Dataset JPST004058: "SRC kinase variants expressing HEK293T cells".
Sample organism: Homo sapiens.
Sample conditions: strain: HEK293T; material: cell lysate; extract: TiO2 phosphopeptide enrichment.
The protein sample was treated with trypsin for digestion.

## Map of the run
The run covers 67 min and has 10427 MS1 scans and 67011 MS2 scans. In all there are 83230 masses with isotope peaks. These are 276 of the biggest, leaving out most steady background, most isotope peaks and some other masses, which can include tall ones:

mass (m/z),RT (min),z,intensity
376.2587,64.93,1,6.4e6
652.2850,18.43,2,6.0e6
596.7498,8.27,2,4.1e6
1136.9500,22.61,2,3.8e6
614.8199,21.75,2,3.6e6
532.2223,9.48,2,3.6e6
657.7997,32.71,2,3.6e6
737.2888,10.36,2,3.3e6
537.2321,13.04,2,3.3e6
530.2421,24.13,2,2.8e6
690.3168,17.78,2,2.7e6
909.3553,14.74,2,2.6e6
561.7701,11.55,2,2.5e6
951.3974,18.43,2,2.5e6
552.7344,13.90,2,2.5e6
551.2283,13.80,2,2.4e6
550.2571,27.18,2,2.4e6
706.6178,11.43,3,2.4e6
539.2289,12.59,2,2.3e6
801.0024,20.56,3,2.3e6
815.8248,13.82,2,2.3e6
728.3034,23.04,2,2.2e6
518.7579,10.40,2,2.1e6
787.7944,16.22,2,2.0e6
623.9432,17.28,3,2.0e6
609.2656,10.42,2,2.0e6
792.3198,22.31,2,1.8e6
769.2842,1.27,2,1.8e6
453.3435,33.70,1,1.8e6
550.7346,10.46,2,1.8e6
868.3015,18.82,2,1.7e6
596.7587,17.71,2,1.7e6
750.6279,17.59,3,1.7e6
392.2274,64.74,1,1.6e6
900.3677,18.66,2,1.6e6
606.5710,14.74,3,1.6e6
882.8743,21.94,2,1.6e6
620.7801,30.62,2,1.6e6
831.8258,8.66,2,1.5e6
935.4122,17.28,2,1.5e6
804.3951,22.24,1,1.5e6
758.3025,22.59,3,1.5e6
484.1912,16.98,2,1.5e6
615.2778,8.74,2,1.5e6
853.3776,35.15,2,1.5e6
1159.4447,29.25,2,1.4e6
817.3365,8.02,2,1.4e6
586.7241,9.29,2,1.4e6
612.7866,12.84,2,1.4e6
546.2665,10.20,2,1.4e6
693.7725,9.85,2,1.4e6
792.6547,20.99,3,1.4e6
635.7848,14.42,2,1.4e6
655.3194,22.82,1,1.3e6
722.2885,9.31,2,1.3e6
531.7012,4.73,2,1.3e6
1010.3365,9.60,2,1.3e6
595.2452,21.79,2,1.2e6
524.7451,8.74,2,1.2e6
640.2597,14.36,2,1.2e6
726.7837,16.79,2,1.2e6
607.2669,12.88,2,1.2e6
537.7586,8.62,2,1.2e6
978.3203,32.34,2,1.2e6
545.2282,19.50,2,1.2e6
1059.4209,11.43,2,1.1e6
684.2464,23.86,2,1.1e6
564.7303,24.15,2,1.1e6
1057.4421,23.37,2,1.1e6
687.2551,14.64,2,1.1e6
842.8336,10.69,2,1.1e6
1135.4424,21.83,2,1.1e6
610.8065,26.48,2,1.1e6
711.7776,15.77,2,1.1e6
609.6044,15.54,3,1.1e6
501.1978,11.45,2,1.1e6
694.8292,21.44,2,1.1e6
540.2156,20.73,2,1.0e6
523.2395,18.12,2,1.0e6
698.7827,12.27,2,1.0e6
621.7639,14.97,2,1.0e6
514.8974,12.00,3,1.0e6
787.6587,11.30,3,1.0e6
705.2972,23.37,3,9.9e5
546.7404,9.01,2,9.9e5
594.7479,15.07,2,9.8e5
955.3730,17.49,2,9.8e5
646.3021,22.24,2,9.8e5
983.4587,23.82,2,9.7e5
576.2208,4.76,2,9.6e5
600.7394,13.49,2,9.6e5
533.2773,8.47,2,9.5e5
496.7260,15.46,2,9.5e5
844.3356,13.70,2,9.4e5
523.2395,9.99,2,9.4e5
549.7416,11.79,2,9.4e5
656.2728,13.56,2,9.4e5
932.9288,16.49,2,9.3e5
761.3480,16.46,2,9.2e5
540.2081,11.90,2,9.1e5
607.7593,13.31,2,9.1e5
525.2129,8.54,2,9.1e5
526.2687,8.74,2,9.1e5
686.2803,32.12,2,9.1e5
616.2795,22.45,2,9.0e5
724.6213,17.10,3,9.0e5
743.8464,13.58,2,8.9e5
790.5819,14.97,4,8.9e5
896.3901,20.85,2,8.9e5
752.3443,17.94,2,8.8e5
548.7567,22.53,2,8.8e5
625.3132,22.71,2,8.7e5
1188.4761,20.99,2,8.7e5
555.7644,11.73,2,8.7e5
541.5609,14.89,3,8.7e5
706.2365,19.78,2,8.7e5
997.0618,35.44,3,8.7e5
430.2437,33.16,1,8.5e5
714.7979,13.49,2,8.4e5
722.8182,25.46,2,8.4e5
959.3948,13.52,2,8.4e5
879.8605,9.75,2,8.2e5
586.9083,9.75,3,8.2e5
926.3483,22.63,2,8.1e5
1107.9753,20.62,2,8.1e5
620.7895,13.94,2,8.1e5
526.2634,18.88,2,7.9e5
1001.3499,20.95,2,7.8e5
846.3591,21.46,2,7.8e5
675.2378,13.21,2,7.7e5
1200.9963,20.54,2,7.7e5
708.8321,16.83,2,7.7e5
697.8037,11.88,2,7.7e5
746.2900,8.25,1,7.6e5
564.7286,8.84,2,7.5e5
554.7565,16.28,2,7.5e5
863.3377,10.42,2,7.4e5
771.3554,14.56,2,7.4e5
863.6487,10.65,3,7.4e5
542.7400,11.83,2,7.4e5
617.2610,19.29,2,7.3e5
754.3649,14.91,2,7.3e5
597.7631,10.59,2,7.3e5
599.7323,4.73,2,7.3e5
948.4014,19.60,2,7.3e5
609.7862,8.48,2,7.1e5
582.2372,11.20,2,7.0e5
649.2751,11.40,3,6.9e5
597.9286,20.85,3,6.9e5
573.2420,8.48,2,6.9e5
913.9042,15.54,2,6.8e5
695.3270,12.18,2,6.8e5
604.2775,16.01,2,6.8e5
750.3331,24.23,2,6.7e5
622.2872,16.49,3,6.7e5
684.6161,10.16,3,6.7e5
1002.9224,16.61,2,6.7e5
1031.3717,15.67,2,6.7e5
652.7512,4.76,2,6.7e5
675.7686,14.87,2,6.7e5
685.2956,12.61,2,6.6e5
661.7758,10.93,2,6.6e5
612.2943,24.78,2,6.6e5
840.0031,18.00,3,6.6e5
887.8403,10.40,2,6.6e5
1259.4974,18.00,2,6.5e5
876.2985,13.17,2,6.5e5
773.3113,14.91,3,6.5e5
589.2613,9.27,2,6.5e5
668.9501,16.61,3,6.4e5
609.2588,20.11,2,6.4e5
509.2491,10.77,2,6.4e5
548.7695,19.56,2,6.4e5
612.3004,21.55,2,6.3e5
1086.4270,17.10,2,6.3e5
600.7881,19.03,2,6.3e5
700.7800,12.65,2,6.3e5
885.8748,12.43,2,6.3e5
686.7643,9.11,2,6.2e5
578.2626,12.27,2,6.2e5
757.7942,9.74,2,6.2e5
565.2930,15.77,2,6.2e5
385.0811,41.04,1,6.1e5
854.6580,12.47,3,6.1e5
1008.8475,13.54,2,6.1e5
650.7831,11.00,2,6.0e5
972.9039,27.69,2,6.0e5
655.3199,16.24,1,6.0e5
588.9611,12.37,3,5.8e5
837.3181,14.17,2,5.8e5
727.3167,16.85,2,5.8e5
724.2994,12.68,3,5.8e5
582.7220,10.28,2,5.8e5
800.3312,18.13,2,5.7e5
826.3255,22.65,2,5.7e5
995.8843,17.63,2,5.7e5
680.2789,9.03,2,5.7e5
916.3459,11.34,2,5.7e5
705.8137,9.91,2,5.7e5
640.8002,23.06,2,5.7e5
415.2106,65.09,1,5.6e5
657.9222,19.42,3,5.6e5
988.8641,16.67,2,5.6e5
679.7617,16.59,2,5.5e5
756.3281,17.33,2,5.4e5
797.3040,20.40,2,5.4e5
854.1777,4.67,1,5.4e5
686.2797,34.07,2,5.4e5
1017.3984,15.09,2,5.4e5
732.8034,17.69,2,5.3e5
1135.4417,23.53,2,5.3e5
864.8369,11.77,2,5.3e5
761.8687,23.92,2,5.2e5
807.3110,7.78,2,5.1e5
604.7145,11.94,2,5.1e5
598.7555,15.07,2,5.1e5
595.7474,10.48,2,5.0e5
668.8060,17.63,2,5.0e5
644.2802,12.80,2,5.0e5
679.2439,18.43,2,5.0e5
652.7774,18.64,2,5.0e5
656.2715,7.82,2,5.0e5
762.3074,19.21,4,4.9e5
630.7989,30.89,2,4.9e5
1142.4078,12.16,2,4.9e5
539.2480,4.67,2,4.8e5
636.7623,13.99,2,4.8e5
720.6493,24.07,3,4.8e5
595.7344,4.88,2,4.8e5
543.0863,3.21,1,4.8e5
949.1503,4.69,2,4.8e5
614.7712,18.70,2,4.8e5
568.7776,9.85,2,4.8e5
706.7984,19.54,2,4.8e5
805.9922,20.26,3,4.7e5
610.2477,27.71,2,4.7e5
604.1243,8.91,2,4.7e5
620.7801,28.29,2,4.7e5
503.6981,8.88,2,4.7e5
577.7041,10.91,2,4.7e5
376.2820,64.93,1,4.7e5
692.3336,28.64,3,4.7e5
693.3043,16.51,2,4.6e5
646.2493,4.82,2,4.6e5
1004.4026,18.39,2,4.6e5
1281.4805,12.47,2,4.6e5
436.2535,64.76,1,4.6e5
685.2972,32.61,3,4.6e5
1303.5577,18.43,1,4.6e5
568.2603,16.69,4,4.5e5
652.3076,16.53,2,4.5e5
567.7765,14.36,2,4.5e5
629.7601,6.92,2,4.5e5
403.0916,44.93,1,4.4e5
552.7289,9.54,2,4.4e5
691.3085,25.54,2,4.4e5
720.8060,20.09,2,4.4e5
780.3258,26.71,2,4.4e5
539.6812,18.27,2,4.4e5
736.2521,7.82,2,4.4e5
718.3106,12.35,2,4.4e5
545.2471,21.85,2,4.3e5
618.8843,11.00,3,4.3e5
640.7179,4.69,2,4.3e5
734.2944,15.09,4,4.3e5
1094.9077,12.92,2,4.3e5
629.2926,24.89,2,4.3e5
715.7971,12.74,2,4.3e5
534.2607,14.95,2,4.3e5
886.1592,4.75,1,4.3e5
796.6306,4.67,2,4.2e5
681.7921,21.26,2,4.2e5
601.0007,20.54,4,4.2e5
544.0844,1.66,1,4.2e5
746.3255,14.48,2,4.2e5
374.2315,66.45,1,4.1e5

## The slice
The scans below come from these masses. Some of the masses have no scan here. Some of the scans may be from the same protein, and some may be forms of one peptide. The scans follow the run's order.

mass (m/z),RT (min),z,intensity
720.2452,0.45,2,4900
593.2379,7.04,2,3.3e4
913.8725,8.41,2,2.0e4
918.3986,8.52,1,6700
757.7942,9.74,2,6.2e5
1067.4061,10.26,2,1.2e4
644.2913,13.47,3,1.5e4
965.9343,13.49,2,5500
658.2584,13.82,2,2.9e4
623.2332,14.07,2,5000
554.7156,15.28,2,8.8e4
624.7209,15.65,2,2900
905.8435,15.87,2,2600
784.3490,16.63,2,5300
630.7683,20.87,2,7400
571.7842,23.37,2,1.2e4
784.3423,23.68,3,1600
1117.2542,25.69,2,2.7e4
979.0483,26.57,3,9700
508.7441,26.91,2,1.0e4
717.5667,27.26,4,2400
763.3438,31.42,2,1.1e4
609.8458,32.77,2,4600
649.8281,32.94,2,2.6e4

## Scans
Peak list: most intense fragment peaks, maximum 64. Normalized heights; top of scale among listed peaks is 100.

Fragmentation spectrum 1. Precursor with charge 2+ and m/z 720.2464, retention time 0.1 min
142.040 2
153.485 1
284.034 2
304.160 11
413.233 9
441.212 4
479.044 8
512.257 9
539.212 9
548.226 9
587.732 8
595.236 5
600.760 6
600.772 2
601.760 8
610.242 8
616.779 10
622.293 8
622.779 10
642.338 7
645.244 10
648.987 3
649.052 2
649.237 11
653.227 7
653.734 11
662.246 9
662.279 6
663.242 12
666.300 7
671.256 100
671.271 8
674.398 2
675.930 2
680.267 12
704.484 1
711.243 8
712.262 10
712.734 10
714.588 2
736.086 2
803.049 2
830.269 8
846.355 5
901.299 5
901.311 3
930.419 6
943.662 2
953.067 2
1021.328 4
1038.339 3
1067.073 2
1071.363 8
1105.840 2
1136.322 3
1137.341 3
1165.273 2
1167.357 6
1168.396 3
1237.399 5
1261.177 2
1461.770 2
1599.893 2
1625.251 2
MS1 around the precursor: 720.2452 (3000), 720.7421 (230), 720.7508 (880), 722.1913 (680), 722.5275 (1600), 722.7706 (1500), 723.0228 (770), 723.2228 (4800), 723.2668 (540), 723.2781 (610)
Labelled peaks:
y(2): 304.160
y(4): 548.226
y(6): 830.269
y(7): 901.299
b(5): 610.242
b(9): 1136.322
y(5)-H2O: 645.244
y(9)-H3PO4: 1071.363
b(5)-H3PO4: 512.257
b(9)-H3PO4: 1038.339
parent-H3PO4++: 671.256
parent-H2O++: 711.243
Best hit: RNTS(+79.97)AS(+79.97)DEDER
Probability correct: 70%
Lower-ranked matches: RNT(+79.97)SAS(+79.97)DEDER 30%
Localization is not certain.
Protein: Leucine-rich repeat flightless-interacting protein 1 (LRRFIP1, Q32MZ4)

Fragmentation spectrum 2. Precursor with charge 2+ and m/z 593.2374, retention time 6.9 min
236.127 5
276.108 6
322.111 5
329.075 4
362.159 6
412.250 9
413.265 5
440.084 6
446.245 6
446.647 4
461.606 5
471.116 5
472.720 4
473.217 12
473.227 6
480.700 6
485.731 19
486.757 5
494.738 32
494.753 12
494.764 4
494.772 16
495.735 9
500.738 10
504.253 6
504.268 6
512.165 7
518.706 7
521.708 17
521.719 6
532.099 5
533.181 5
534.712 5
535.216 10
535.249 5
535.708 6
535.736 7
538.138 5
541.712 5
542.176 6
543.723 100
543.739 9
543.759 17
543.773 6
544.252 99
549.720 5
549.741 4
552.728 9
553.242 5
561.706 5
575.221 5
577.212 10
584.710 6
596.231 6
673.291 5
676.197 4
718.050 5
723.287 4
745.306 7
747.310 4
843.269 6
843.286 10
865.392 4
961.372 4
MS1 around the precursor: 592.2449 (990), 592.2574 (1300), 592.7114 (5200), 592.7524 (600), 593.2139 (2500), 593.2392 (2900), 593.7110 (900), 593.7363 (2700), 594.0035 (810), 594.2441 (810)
Labelled peaks:
y(7): 961.372
y(8)++: 549.720
b(7)++: 446.647
y(8)-H3PO4++: 500.738
parent-H3PO4++: 544.252
Best hit: SHS(+79.97)DNDRFK
Probability correct: 85%
Lower-ranked matches: none in contention
Protein: Serine/arginine-rich splicing factor 10 (SRSF10, O75494)

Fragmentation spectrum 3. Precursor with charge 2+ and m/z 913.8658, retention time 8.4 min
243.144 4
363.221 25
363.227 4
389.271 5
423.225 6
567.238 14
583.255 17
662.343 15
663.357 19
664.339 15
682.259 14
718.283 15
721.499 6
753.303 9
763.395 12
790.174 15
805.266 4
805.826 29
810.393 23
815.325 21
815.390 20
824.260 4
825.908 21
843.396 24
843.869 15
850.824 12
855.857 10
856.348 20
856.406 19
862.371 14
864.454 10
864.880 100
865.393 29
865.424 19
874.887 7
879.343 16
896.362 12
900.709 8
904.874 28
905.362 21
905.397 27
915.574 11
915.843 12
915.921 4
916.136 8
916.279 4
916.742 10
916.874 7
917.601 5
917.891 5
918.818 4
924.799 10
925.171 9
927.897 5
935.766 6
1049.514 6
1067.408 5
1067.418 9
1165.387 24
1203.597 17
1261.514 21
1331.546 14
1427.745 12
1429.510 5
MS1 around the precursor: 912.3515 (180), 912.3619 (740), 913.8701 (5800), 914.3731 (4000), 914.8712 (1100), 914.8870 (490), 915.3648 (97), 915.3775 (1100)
Labelled peaks:
y(6): 662.343
y(7): 763.395
b(4): 567.238
b(5): 682.259
b(6): 753.303
b(10): 1165.387
b(8)-H2O: 879.343
b(10)-H3PO4: 1067.418
parent-H3PO4++: 864.880
parent-H2O++: 904.874
parent-NH3++: 905.362
Best hit: KRDS(+79.97)DAGSS(+79.97)TPTTSTR
Probability correct: 40%
Lower-ranked matches: KRDS(+79.97)DAGS(+79.97)STPTTSTR 35%; KRDS(+79.97)DAGSST(+79.97)PTTSTR 5%
Localization is not certain.
Protein: SWI/SNF-related matrix-associated actin-dependent regulator of chromatin subfamily A member 4 (SMARCA4, P51532)

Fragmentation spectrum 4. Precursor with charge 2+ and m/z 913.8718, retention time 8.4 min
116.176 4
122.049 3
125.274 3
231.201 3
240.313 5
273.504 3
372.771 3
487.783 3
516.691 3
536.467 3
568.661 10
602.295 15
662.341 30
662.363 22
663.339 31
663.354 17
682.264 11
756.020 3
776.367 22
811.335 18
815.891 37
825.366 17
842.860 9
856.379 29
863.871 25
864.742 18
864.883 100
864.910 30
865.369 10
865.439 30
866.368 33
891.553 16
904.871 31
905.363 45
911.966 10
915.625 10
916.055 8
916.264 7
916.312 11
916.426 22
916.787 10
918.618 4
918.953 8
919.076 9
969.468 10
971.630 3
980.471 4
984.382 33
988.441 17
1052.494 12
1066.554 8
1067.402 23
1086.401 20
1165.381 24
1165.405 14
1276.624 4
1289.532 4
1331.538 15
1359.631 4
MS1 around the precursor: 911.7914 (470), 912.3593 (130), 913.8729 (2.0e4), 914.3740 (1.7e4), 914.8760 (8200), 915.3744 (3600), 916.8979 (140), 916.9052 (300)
Labelled peaks:
y(6): 662.341
b(5): 682.264
b(9): 984.382
b(10): 1165.381
y(7)-H2O: 825.366
b(10)-H3PO4: 1067.402
parent-H3PO4++: 864.883
parent-H2O++: 904.871
parent-NH3++: 905.363
Best hit: KRDS(+79.97)DAGSST(+79.97)PTTSTR
Probability correct: 15%
Lower-ranked matches: KRDSDAGS(+79.97)ST(+79.97)PTTSTR 15%; KRDSDAGSS(+79.97)T(+79.97)PTTSTR 10%
Localization is not certain.
Protein: SWI/SNF-related matrix-associated actin-dependent regulator of chromatin subfamily A member 4 (SMARCA4, P51532), if the peptide is right

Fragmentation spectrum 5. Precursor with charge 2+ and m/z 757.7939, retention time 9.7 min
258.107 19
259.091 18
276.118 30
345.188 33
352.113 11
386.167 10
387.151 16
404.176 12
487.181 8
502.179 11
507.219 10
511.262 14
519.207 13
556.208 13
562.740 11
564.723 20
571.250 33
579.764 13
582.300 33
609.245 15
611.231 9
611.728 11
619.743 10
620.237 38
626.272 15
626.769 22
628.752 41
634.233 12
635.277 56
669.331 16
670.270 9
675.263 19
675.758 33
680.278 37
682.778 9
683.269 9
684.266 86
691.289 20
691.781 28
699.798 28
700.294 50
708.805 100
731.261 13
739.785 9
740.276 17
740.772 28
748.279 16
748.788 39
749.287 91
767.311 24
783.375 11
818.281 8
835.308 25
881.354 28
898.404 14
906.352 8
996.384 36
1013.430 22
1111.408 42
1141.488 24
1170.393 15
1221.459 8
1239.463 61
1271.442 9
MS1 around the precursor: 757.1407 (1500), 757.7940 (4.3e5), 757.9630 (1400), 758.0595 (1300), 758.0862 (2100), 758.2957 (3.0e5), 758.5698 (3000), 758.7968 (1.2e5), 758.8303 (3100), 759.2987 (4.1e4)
Labelled peaks:
y(2): 276.118
y(3): 404.176
y(4): 519.207
y(5): 634.233
y(6): 748.279
y(7): 835.308
y(8): 906.352
y(10): 1170.393
y(11): 1271.442
b(3): 345.188
b(5): 609.245
b(6): 680.278
b(7): 767.311
b(8): 881.354
b(9): 996.384
b(10): 1111.408
b(10)++: 556.208
b(11): 1239.463
b(11)++: 620.237
b(12)++: 684.266
y(2)-H2O: 258.107
y(2)-NH3: 259.091
y(3)-H2O: 386.167
y(3)-NH3: 387.151
y(4)-NH3: 502.179
y(6)-NH3: 731.261
y(7)-NH3: 818.281
b(5)-H3PO4: 511.262
b(6)-H3PO4: 582.300
b(7)-H3PO4: 669.331
b(8)-H3PO4: 783.375
b(9)-H3PO4: 898.404
b(10)-H3PO4: 1013.430
b(10)-H3PO4++: 507.219
b(11)-H3PO4: 1141.488
b(11)-H2O: 1221.459
b(11)-H3PO4++: 571.250
b(11)-H2O++: 611.231
b(11)-NH3++: 611.728
b(12)-H3PO4++: 635.277
b(12)-H2O++: 675.263
b(12)-NH3++: 675.758
parent-H3PO4++: 708.805
parent-H2O++: 748.788
parent-NH3++: 749.287
int(DDQQ): 487.181
Best hit: SRTPS(+79.97)ASNDDQQE
Probability correct: 65%
Lower-ranked matches: SRT(+79.97)PSASNDDQQE 30%
Localization is not certain.
Protein: Small glutamine-rich tetratricopeptide repeat-containing protein alpha (SGTA, O43765)

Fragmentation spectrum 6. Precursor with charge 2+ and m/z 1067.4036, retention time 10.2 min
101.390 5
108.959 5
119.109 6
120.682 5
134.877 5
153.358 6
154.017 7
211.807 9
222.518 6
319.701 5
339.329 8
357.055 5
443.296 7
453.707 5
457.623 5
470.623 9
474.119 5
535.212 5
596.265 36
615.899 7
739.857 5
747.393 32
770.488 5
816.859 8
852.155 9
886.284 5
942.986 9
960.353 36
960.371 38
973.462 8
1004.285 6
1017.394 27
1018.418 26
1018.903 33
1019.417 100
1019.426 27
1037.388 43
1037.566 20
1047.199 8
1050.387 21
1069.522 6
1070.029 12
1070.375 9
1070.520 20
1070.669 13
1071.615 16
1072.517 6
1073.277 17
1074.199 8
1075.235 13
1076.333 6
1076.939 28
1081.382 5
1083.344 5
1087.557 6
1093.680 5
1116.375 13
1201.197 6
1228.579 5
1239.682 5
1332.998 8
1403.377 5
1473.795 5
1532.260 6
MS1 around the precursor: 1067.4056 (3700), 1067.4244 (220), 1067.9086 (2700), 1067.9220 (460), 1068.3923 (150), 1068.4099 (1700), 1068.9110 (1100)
Labelled peaks: no assignments
Best hit: no reliable match

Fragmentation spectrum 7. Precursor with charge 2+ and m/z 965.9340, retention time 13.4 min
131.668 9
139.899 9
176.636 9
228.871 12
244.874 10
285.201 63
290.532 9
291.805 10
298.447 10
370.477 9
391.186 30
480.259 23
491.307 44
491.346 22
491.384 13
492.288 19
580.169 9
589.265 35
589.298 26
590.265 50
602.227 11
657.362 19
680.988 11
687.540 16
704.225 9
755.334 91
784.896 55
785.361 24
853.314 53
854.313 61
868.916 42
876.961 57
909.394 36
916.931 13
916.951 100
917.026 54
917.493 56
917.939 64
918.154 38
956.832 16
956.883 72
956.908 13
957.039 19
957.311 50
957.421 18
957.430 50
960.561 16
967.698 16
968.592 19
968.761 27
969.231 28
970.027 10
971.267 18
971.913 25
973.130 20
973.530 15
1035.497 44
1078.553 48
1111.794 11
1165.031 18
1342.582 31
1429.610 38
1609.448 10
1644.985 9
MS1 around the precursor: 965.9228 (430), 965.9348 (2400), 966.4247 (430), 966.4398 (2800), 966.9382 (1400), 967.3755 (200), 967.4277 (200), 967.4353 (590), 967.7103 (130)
Labelled peaks:
y(3): 391.186
y(5): 589.298
y(10): 1078.553
b(2): 285.201
b(4): 589.265
b(6): 853.314
b(11): 1342.582
b(6)-H3PO4: 755.334
parent-H3PO4++: 916.951
parent-H2O++: 956.908
parent-NH3++: 957.421
Best hit: RKHS(+79.97)PS(+79.97)PPPPTPTESR
Probability correct: 90%
Lower-ranked matches: none in contention
Protein: SWI/SNF complex subunit SMARCC1 (SMARCC1, Q92922)

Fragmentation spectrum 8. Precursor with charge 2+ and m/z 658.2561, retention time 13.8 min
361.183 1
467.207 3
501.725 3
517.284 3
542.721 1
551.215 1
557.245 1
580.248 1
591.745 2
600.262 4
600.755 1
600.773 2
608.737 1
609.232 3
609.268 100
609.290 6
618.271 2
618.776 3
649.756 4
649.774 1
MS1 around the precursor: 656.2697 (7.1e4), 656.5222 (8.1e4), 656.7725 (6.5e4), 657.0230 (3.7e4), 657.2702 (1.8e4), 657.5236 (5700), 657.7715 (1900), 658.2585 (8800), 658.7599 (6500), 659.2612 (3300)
Labelled peaks:
y(3): 361.183
y(4): 517.284
y(7)++: 467.207
y(8)-H3PO4++: 501.725
parent-H3PO4++: 609.268
parent-NH3++: 649.756
Best hit: SQS(+79.97)WDDRGER
Probability correct: 75%
Lower-ranked matches: S(+79.97)QSWDDRGER 15%
Localization is not certain.
Protein: GRB10-interacting GYF protein 1 (GIGYF1, O75420)

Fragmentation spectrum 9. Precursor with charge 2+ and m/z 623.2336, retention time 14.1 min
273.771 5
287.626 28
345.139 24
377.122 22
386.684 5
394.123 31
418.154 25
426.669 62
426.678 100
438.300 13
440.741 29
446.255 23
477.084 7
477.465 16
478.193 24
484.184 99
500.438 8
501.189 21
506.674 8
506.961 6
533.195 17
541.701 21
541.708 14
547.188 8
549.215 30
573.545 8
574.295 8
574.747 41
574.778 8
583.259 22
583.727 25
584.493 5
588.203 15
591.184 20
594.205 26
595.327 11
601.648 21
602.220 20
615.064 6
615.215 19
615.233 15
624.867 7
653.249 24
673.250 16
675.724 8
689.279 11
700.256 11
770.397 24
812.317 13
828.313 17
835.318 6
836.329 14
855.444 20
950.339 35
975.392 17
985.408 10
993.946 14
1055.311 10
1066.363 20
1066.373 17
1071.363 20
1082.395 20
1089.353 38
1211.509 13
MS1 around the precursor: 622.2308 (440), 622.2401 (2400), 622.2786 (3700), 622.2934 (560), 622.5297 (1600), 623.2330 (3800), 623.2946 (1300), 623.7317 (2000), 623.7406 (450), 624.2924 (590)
Labelled peaks:
y(2): 418.154
y(4): 689.279
y(4)++: 345.139
y(5)++: 426.678
y(6)++: 484.184
y(7): 1082.395
y(7)++: 541.701
b(3): 394.123
b(6): 828.313
b(7): 1071.363
y(5)-NH3: 835.318
y(6)-NH3: 950.339
y(7)-NH3++: 533.195
Best hit: YDDYDRY(+79.97)R
Probability correct: 99%
Lower-ranked matches: none in contention
Protein: Serine/arginine-rich splicing factor 10 (SRSF10, O75494)

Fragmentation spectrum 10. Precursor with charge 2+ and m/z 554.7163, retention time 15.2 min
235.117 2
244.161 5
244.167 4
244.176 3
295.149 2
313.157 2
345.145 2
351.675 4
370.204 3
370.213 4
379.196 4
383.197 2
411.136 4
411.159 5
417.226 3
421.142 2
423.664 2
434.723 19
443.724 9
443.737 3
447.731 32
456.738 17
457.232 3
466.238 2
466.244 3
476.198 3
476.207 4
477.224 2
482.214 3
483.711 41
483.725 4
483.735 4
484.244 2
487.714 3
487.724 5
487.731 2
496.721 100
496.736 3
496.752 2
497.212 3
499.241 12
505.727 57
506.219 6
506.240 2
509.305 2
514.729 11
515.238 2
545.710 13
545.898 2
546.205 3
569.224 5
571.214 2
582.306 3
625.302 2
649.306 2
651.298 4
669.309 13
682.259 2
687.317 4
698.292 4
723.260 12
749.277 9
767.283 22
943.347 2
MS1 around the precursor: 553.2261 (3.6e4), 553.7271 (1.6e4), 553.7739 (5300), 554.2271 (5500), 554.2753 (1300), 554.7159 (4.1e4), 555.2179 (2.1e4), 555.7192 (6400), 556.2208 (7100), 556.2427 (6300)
Labelled peaks:
y(2): 244.167
y(3): 411.159
y(5): 698.292
b(3): 411.136
b(3)-H3PO4: 313.157
b(4)-H3PO4: 499.241
b(6)-H3PO4: 767.283
parent-H3PO4++: 505.727
parent-H2O++: 545.710
parent-NH3++: 546.205
Best hit: S(+79.97)RSWTS(+79.97)PK
Probability correct: 75%
Lower-ranked matches: SRS(+79.97)WTS(+79.97)PK 20%
Localization is not certain.
Protein: Serine/arginine-rich splicing factor 10 (SRSF10, O75494)

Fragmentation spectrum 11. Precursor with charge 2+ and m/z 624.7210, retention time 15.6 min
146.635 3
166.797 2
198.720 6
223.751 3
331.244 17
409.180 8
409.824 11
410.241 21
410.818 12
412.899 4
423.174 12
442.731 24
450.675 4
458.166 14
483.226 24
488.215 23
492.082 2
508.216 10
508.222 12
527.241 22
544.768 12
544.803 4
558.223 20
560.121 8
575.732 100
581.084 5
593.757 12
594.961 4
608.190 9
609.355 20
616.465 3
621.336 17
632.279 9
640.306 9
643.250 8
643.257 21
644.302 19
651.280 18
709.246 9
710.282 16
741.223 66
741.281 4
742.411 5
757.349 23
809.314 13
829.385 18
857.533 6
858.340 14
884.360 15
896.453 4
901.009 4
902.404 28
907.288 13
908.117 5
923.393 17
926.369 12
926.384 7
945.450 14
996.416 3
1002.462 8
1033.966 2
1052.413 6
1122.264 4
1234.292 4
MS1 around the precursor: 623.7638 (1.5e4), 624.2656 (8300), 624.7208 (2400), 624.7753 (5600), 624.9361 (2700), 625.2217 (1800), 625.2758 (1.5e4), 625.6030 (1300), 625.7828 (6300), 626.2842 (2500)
Labelled peaks:
y(4): 508.216
y(6): 710.282
b(6): 741.223
y(4)-H3PO4: 410.241
y(8)-H2O: 926.369
b(5)-H2O: 608.190
b(6)-H3PO4: 643.250
b(8)-H3PO4: 907.288
parent-H3PO4++: 575.732
Best hit: S(+79.97)HSFSDPS(+79.97)PK
Probability correct: 65%
Lower-ranked matches: SHS(+79.97)FSDPS(+79.97)PK 20%
Localization is not certain.
Protein: Isoform 3 of Mitogen-activated protein kinase kinase kinase kinase 4 (MAP4K4, O95819-3) (or a close relative)

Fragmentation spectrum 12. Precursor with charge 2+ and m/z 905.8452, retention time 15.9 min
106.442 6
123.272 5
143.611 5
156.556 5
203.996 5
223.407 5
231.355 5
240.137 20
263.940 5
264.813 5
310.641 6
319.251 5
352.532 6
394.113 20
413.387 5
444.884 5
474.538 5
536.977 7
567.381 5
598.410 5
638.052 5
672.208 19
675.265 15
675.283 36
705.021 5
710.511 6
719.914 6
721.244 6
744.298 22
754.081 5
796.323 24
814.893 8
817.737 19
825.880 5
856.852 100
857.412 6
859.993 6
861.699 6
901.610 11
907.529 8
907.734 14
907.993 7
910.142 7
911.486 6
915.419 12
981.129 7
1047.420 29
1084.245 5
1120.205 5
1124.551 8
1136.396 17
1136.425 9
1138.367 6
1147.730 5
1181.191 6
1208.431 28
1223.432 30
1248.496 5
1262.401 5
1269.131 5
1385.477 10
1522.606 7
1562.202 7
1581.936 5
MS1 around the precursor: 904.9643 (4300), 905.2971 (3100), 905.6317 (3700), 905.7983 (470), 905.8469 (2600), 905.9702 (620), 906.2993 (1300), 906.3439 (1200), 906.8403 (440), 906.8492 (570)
Labelled peaks:
y(9): 1136.396
y(10): 1223.432
b(6): 675.283
b(7)-H2O: 744.298
b(11)-NH3: 1208.431
parent-H3PO4++: 856.852
Best hit: TPTC(+57.02)QSSTDC(+57.02)SPY(+79.97)AR
Probability correct: 50%
Lower-ranked matches: none in contention
Protein: Kinesin-like protein KIF20A (KIF20A, O95235), if the peptide is right

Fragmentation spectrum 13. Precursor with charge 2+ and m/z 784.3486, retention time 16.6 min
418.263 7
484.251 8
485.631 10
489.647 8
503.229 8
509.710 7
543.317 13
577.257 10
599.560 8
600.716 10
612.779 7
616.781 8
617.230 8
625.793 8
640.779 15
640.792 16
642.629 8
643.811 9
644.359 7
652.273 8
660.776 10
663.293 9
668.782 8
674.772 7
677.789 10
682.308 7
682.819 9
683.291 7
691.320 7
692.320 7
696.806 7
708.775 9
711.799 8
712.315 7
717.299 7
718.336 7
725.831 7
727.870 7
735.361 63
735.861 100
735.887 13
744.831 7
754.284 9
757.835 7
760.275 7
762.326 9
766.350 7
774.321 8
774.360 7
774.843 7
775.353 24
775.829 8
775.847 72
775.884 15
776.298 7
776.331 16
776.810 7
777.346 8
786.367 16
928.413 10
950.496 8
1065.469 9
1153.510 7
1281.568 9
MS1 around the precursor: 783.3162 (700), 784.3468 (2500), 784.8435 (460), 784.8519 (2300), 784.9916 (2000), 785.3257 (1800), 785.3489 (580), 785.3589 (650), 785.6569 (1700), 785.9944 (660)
Labelled peaks:
y(4): 418.263
y(8): 928.413
y(9): 1065.469
y(11)++: 640.779
y(12)++: 691.320
b(4): 503.229
y(9)-H3PO4++: 484.251
y(12)-H2O++: 682.308
b(10)-H3PO4: 1153.510
b(10)-H3PO4++: 577.257
b(10)-H2O++: 617.230
parent-H3PO4++: 735.361
parent-H2O++: 775.353
parent-NH3++: 775.829
parent-H3PO4++ M+1: 735.861
Best hit: WTSQHS(+79.97)NTQTLGK
Probability correct: 80%
Lower-ranked matches: WTSQHSNT(+79.97)QTLGK 15%
Localization is not certain.
Protein: La-related protein 1 (LARP1, Q6PKG0)

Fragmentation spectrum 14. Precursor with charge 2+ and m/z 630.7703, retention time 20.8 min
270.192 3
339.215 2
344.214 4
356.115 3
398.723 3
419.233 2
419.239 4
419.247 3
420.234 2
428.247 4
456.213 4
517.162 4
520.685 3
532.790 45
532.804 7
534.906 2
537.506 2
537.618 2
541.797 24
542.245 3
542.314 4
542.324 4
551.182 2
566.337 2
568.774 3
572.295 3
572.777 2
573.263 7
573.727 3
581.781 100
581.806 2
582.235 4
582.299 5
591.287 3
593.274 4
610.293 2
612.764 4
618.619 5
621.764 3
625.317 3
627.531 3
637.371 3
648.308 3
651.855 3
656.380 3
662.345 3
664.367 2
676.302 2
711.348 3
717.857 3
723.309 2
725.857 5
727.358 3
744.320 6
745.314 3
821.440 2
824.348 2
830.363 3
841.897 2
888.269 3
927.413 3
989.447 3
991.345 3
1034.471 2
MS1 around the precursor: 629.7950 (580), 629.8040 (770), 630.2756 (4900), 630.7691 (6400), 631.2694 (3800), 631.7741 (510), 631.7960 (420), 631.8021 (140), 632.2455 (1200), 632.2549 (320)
Labelled peaks:
y(3): 419.239
y(5): 723.309
y(6): 824.348
y(7): 991.345
b(2): 270.192
y(5)-H3PO4: 625.317
b(3)-H3PO4: 339.215
b(6)-H3PO4: 744.320
parent-H3PO4++: 581.781
parent-H2O++: 621.764
Best hit: RLS(+79.97)THS(+79.97)PFR
Probability correct: 95%
Lower-ranked matches: none in contention
Protein: Protein 4.1 (EPB41, P11171)

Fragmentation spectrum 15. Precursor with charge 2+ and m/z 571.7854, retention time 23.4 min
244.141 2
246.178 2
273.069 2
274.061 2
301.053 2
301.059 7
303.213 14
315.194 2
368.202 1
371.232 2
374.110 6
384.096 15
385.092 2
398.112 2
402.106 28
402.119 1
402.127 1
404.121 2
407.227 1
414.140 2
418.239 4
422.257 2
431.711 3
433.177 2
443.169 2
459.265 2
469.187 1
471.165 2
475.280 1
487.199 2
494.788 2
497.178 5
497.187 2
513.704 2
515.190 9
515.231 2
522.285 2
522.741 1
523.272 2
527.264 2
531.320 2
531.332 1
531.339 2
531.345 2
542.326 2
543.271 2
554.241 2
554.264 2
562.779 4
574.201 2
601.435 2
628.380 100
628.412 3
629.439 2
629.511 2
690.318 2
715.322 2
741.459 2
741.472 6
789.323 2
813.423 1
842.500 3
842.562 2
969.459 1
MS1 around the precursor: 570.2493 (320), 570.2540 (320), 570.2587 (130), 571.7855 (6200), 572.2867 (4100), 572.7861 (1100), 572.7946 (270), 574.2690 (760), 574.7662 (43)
Labelled peaks:
y(2): 303.213
y(3): 418.239
y(4): 531.320
y(5): 628.380
y(6): 741.459
y(6)++: 371.232
y(7): 842.500
y(8)++: 543.271
b(2): 301.059
b(3): 402.106
b(4): 515.190
b(3)-H2O: 384.096
b(4)-H2O: 497.178
a(3): 374.110
parent-H2O++: 562.779
Best hit: GY(+79.97)TIPLDKR
Probability correct: 99%
Lower-ranked matches: none in contention
Protein: SNW domain-containing protein 1 (SNW1, Q13573)

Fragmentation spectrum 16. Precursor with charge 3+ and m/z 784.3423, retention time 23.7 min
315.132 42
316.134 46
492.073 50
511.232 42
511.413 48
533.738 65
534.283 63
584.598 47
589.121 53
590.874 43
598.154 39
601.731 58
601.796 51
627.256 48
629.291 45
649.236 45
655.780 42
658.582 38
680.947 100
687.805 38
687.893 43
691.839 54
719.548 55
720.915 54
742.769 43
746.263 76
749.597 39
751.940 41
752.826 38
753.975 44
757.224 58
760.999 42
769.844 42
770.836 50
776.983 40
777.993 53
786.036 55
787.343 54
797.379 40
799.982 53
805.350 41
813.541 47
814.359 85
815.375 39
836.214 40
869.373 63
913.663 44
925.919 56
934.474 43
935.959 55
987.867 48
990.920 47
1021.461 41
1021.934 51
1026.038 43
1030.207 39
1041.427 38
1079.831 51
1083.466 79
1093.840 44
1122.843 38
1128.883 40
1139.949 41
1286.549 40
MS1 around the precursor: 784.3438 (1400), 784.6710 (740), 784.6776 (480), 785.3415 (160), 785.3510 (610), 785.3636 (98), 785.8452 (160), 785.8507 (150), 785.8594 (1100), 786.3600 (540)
Labelled peaks:
y(10)++: 533.738
y(17)++: 869.373
y(18)++: 925.919
y(21)++: 1083.466
b(3): 315.132
b(8): 814.359
y(11)-H3PO4++: 534.283
y(14)-H3PO4++: 691.839
Best hit: GQEADLEAGGEEVPEANGS(+79.97)AGKR
Probability correct: 90%
Lower-ranked matches: none in contention
Protein: Cell growth-regulating nucleolar protein (LYAR, Q9NX58)

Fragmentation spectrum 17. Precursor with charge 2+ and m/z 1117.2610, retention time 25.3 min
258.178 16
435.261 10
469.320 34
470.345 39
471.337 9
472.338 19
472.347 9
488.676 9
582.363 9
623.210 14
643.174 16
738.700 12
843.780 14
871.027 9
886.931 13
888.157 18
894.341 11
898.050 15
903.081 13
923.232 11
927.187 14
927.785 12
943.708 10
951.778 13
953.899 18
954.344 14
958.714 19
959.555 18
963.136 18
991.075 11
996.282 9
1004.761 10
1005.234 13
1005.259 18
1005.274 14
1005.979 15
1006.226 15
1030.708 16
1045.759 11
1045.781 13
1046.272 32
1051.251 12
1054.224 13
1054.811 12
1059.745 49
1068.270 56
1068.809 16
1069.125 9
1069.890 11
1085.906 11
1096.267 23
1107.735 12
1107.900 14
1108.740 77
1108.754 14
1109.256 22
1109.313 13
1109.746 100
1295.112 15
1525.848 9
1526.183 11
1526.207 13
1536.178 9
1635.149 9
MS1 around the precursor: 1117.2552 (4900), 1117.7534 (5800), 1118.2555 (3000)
Labelled peaks: no assignments
Best hit: not identified

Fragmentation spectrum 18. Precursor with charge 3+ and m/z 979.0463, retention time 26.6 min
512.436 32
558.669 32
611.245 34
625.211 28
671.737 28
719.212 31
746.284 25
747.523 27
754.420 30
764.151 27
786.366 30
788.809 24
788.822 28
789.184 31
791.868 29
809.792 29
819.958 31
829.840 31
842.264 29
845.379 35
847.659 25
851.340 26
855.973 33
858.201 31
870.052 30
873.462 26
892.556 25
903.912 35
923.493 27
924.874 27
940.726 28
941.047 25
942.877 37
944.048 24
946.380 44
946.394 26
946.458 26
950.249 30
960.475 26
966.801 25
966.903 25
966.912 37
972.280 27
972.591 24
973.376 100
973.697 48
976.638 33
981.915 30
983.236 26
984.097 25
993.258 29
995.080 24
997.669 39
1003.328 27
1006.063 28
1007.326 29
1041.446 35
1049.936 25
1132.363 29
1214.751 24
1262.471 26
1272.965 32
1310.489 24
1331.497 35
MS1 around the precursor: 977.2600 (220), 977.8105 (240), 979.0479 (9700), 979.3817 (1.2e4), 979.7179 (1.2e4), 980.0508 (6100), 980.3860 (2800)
Labelled peaks:
y(8): 1003.328
y(9): 1132.363
b(10): 1041.446
b(14)++: 788.822
b(15)++: 845.379
b(17)++: 966.912
b(22)++: 1272.965
y(11)-NH3++: 671.737
parent-H3PO4+++: 946.394
parent-NH3+++: 973.376
Best hit: HSTSPSLDSEYNEELNEDDS(+79.97)QSDEK
Probability correct: 55%
Lower-ranked matches: HSTSPSLDSEYNEELNEDDSQS(+79.97)DEK 35%
Localization is not certain.
Protein: Replication factor C subunit 1 (RFC1, P35251)

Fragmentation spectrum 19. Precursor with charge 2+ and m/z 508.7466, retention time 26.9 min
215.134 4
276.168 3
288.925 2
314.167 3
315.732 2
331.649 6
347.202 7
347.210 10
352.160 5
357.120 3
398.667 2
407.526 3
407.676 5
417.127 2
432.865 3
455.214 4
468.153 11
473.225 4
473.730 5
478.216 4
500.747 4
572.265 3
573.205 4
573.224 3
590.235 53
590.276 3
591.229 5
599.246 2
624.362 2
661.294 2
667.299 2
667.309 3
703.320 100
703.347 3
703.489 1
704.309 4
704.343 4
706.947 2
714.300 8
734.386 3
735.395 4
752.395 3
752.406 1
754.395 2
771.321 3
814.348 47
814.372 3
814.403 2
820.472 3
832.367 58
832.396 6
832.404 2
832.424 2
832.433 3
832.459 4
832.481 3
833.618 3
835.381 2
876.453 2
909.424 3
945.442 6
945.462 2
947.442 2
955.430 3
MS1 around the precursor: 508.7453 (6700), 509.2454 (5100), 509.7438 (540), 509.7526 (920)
Labelled peaks:
y(2): 276.168
y(3): 347.202
y(4): 590.235
y(5): 703.320
y(5)++: 352.160
y(6): 832.367
y(7): 945.442
y(7)++: 473.225
b(3): 314.167
y(4)-NH3: 573.205
y(6)-H2O: 814.348
y(6)-H2O++: 407.676
int(IY(+79.97)): 357.120
int(LEIY(+79.97)): 599.246
Best hit: ALEIY(+79.97)ATR
Probability correct: 99%
Lower-ranked matches: none in contention
Protein: Kinesin light chain 2 (KLC2, Q9H0B6)

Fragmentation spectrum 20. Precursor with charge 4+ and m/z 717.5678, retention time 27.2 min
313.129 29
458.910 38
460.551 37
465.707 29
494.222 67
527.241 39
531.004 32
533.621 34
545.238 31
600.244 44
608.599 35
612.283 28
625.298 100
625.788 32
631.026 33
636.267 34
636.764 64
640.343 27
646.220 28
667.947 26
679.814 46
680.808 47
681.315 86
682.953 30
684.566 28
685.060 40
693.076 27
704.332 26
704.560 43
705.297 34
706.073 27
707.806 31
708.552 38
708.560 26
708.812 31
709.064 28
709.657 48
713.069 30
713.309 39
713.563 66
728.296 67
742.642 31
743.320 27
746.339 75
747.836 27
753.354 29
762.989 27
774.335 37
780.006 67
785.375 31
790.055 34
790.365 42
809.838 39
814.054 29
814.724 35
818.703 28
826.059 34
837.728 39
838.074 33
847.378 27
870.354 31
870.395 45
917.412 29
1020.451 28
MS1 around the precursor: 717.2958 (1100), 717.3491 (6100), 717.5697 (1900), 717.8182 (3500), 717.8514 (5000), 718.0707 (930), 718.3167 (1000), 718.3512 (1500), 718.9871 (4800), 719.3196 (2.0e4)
Labelled peaks:
y(10)++: 625.298
y(12)++: 746.339
y(16)++: 917.412
y(18)+++: 713.309
y(20)+++: 780.006
y(23)+++: 870.395
b(15)++: 809.838
y(11)-H3PO4++: 640.343
y(11)-NH3++: 680.808
y(18)-H3PO4++: 1020.451
b(12)-H2O++: 636.267
parent-H3PO4++++: 693.076
parent-H2O++++: 713.069
Best hit: EEASLLSHS(+79.97)PGTSNQS(+79.97)QPC(+57.02)SPKPIR
Probability correct: 30%
Lower-ranked matches: EEASLLSHS(+79.97)PGTSNQSQPC(+57.02)S(+79.97)PKPIR 15%; EEAS(+79.97)LLSHSPGTSNQS(+79.97)QPC(+57.02)SPKPIR 15%; EEAS(+79.97)LLSHSPGTSNQSQPC(+57.02)S(+79.97)PKPIR 5%
Localization is not certain.
Protein: mRNA (2'-O-methyladenosine-N(6)-)-methyltransferase (PCIF1, Q9H4Z3), if the peptide is right

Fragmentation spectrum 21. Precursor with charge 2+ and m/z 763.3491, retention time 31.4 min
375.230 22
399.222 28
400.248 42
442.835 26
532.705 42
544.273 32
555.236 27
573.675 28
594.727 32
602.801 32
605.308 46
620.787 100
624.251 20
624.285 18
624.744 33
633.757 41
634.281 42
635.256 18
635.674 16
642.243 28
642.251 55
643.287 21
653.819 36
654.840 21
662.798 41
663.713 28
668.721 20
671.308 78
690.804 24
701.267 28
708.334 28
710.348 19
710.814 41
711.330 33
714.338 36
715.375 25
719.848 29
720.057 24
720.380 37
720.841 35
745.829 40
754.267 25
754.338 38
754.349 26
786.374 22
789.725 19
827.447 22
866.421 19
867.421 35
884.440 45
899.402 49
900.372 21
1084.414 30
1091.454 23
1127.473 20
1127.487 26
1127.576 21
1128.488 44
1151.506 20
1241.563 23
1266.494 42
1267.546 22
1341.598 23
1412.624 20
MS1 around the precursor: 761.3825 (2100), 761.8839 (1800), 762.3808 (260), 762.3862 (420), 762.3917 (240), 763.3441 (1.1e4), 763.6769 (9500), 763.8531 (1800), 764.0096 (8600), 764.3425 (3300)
Labelled peaks:
y(3): 375.230
y(6): 714.338
y(8): 884.440
y(9): 1127.473
y(10)++: 620.787
y(11): 1341.598
y(11)++: 671.308
y(12)++: 719.848
b(4): 399.222
b(5): 642.251
b(8): 899.402
b(11): 1266.494
b(11)++: 633.757
y(8)-H2O: 866.421
y(8)-NH3: 867.421
y(9)-H2O++: 555.236
y(11)-NH3++: 662.798
y(12)-NH3++: 711.330
b(5)-H2O: 624.251
b(11)-H2O++: 624.744
parent-H2O++: 754.349
Best hit: SPTLY(+79.97)GISHDDLK
Probability correct: 99%
Lower-ranked matches: none in contention
Protein: U5 small nuclear ribonucleoprotein 200 kDa helicase (SNRNP200, O75643)

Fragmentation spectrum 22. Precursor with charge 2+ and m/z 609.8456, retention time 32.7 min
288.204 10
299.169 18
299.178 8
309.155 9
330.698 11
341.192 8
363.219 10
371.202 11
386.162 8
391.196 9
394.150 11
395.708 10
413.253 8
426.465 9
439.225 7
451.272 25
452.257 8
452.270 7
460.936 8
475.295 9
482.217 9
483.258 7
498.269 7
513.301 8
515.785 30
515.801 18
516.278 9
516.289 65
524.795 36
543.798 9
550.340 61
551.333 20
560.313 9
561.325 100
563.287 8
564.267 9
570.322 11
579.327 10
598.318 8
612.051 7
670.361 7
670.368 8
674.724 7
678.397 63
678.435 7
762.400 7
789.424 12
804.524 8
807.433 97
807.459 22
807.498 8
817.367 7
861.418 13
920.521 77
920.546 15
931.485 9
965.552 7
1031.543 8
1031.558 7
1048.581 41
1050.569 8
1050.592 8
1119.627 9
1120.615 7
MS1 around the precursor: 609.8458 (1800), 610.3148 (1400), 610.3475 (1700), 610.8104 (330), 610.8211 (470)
Labelled peaks:
y(2): 288.204
y(3): 451.272
y(4): 550.340
y(5): 678.397
y(6): 807.433
y(7): 920.521
y(8): 1048.581
y(8)++: 524.795
y(9): 1119.627
y(9)++: 560.313
b(3): 299.169
b(8): 931.485
y(6)-H2O: 789.424
y(6)-NH3++: 395.708
y(7)-NH3++: 452.257
y(8)-NH3: 1031.558
y(8)-H2O++: 515.785
y(8)-NH3++: 516.278
int(QVY): 391.196
Best hit: VAQLEQVYIR
Probability correct: 99%
Lower-ranked matches: none in contention
Protein: Small nuclear ribonucleoprotein Sm D3 (SNRPD3, P62318)

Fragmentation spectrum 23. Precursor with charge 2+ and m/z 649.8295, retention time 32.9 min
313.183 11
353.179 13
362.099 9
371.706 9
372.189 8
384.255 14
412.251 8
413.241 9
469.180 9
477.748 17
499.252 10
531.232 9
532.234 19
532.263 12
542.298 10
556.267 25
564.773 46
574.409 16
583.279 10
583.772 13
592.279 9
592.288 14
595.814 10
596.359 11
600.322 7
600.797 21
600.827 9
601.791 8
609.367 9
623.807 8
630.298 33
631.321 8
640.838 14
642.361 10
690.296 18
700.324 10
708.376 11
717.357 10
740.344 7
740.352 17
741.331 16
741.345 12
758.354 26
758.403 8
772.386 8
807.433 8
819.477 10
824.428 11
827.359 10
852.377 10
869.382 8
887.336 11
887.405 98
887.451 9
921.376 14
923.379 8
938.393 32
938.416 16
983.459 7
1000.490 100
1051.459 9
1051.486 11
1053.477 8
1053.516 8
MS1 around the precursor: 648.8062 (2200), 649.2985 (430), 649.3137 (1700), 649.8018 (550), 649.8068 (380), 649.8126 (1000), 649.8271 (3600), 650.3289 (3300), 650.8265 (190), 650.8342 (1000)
Against scan 22, the neutral mass is about 79.97 Da heavier. Shifted by that mass: scan 22's y(3) to 531.232, y(4) to 630.298, y(5) to 758.354, y(6) to 887.405, y(7) to 1000.490.
Labelled peaks:
y(3): 531.232
y(4): 630.298
y(5): 758.354
y(6): 887.405
y(7): 1000.490
y(8)++: 564.773
b(4): 412.251
y(5)-NH3: 741.331
y(6)-H2O: 869.382
y(7)-NH3: 983.459
y(8)-NH3++: 556.267
a(4): 384.255
parent-H3PO4++: 600.827
int(AQL): 313.183
int(QLEQ): 499.252
Best hit: VAQLEQVY(+79.97)IR
Probability correct: 99%
Lower-ranked matches: none in contention
Protein: Small nuclear ribonucleoprotein Sm D3 (SNRPD3, P62318)

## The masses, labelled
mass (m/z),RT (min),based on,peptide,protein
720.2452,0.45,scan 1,RNTS(+79.97)AS(+79.97)DEDER (site uncertain),LRRFIP1
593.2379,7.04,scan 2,SHS(+79.97)DNDRFK,SRSF10
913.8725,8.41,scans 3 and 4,KRDS(+79.97)DAGSS(+79.97)TPTTSTR (site uncertain),SMARCA4
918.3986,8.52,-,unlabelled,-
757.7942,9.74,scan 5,SRTPS(+79.97)ASNDDQQE (site uncertain),SGTA
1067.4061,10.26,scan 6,unlabelled,-
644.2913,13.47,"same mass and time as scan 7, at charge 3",RKHS(+79.97)PS(+79.97)PPPPTPTESR,SMARCC1
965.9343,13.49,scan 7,RKHS(+79.97)PS(+79.97)PPPPTPTESR,SMARCC1
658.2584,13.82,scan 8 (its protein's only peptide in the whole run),SQS(+79.97)WDDRGER (site uncertain),GIGYF1 (rests on one peptide)
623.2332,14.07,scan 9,YDDYDRY(+79.97)R,SRSF10
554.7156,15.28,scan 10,S(+79.97)RSWTS(+79.97)PK (site uncertain),SRSF10
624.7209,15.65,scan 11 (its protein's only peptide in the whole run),S(+79.97)HSFSDPS(+79.97)PK (site uncertain),MAP4K4 (or a close relative) (rests on one peptide)
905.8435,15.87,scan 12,TPTC(+57.02)QSSTDC(+57.02)SPY(+79.97)AR (uncertain),"KIF20A, if the peptide is right"
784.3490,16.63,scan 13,WTSQHS(+79.97)NTQTLGK (site uncertain),LARP1
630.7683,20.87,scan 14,RLS(+79.97)THS(+79.97)PFR,EPB41
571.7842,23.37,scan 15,GY(+79.97)TIPLDKR,SNW1
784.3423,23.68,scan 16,GQEADLEAGGEEVPEANGS(+79.97)AGKR,LYAR
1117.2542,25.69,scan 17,unlabelled,-
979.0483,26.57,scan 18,HSTSPSLDSEYNEELNEDDS(+79.97)QSDEK (site uncertain),RFC1
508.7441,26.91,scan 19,ALEIY(+79.97)ATR,KLC2
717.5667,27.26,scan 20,EEASLLSHS(+79.97)PGTSNQS(+79.97)QPC(+57.02)SPKPIR (only a guess),"PCIF1, if the peptide is right"
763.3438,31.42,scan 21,SPTLY(+79.97)GISHDDLK,SNRNP200
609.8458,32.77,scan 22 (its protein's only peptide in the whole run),VAQLEQVYIR,SNRPD3 (rests on one peptide)
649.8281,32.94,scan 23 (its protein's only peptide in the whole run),VAQLEQVY(+79.97)IR,SNRPD3 (rests on one peptide)

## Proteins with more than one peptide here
- Scans 2, 9 and 10: 3 peptides of Serine/arginine-rich splicing factor 10 (SRSF10, O75494). These scans cover residues 110-117, 158-166 and 251-258 of its 262 residues.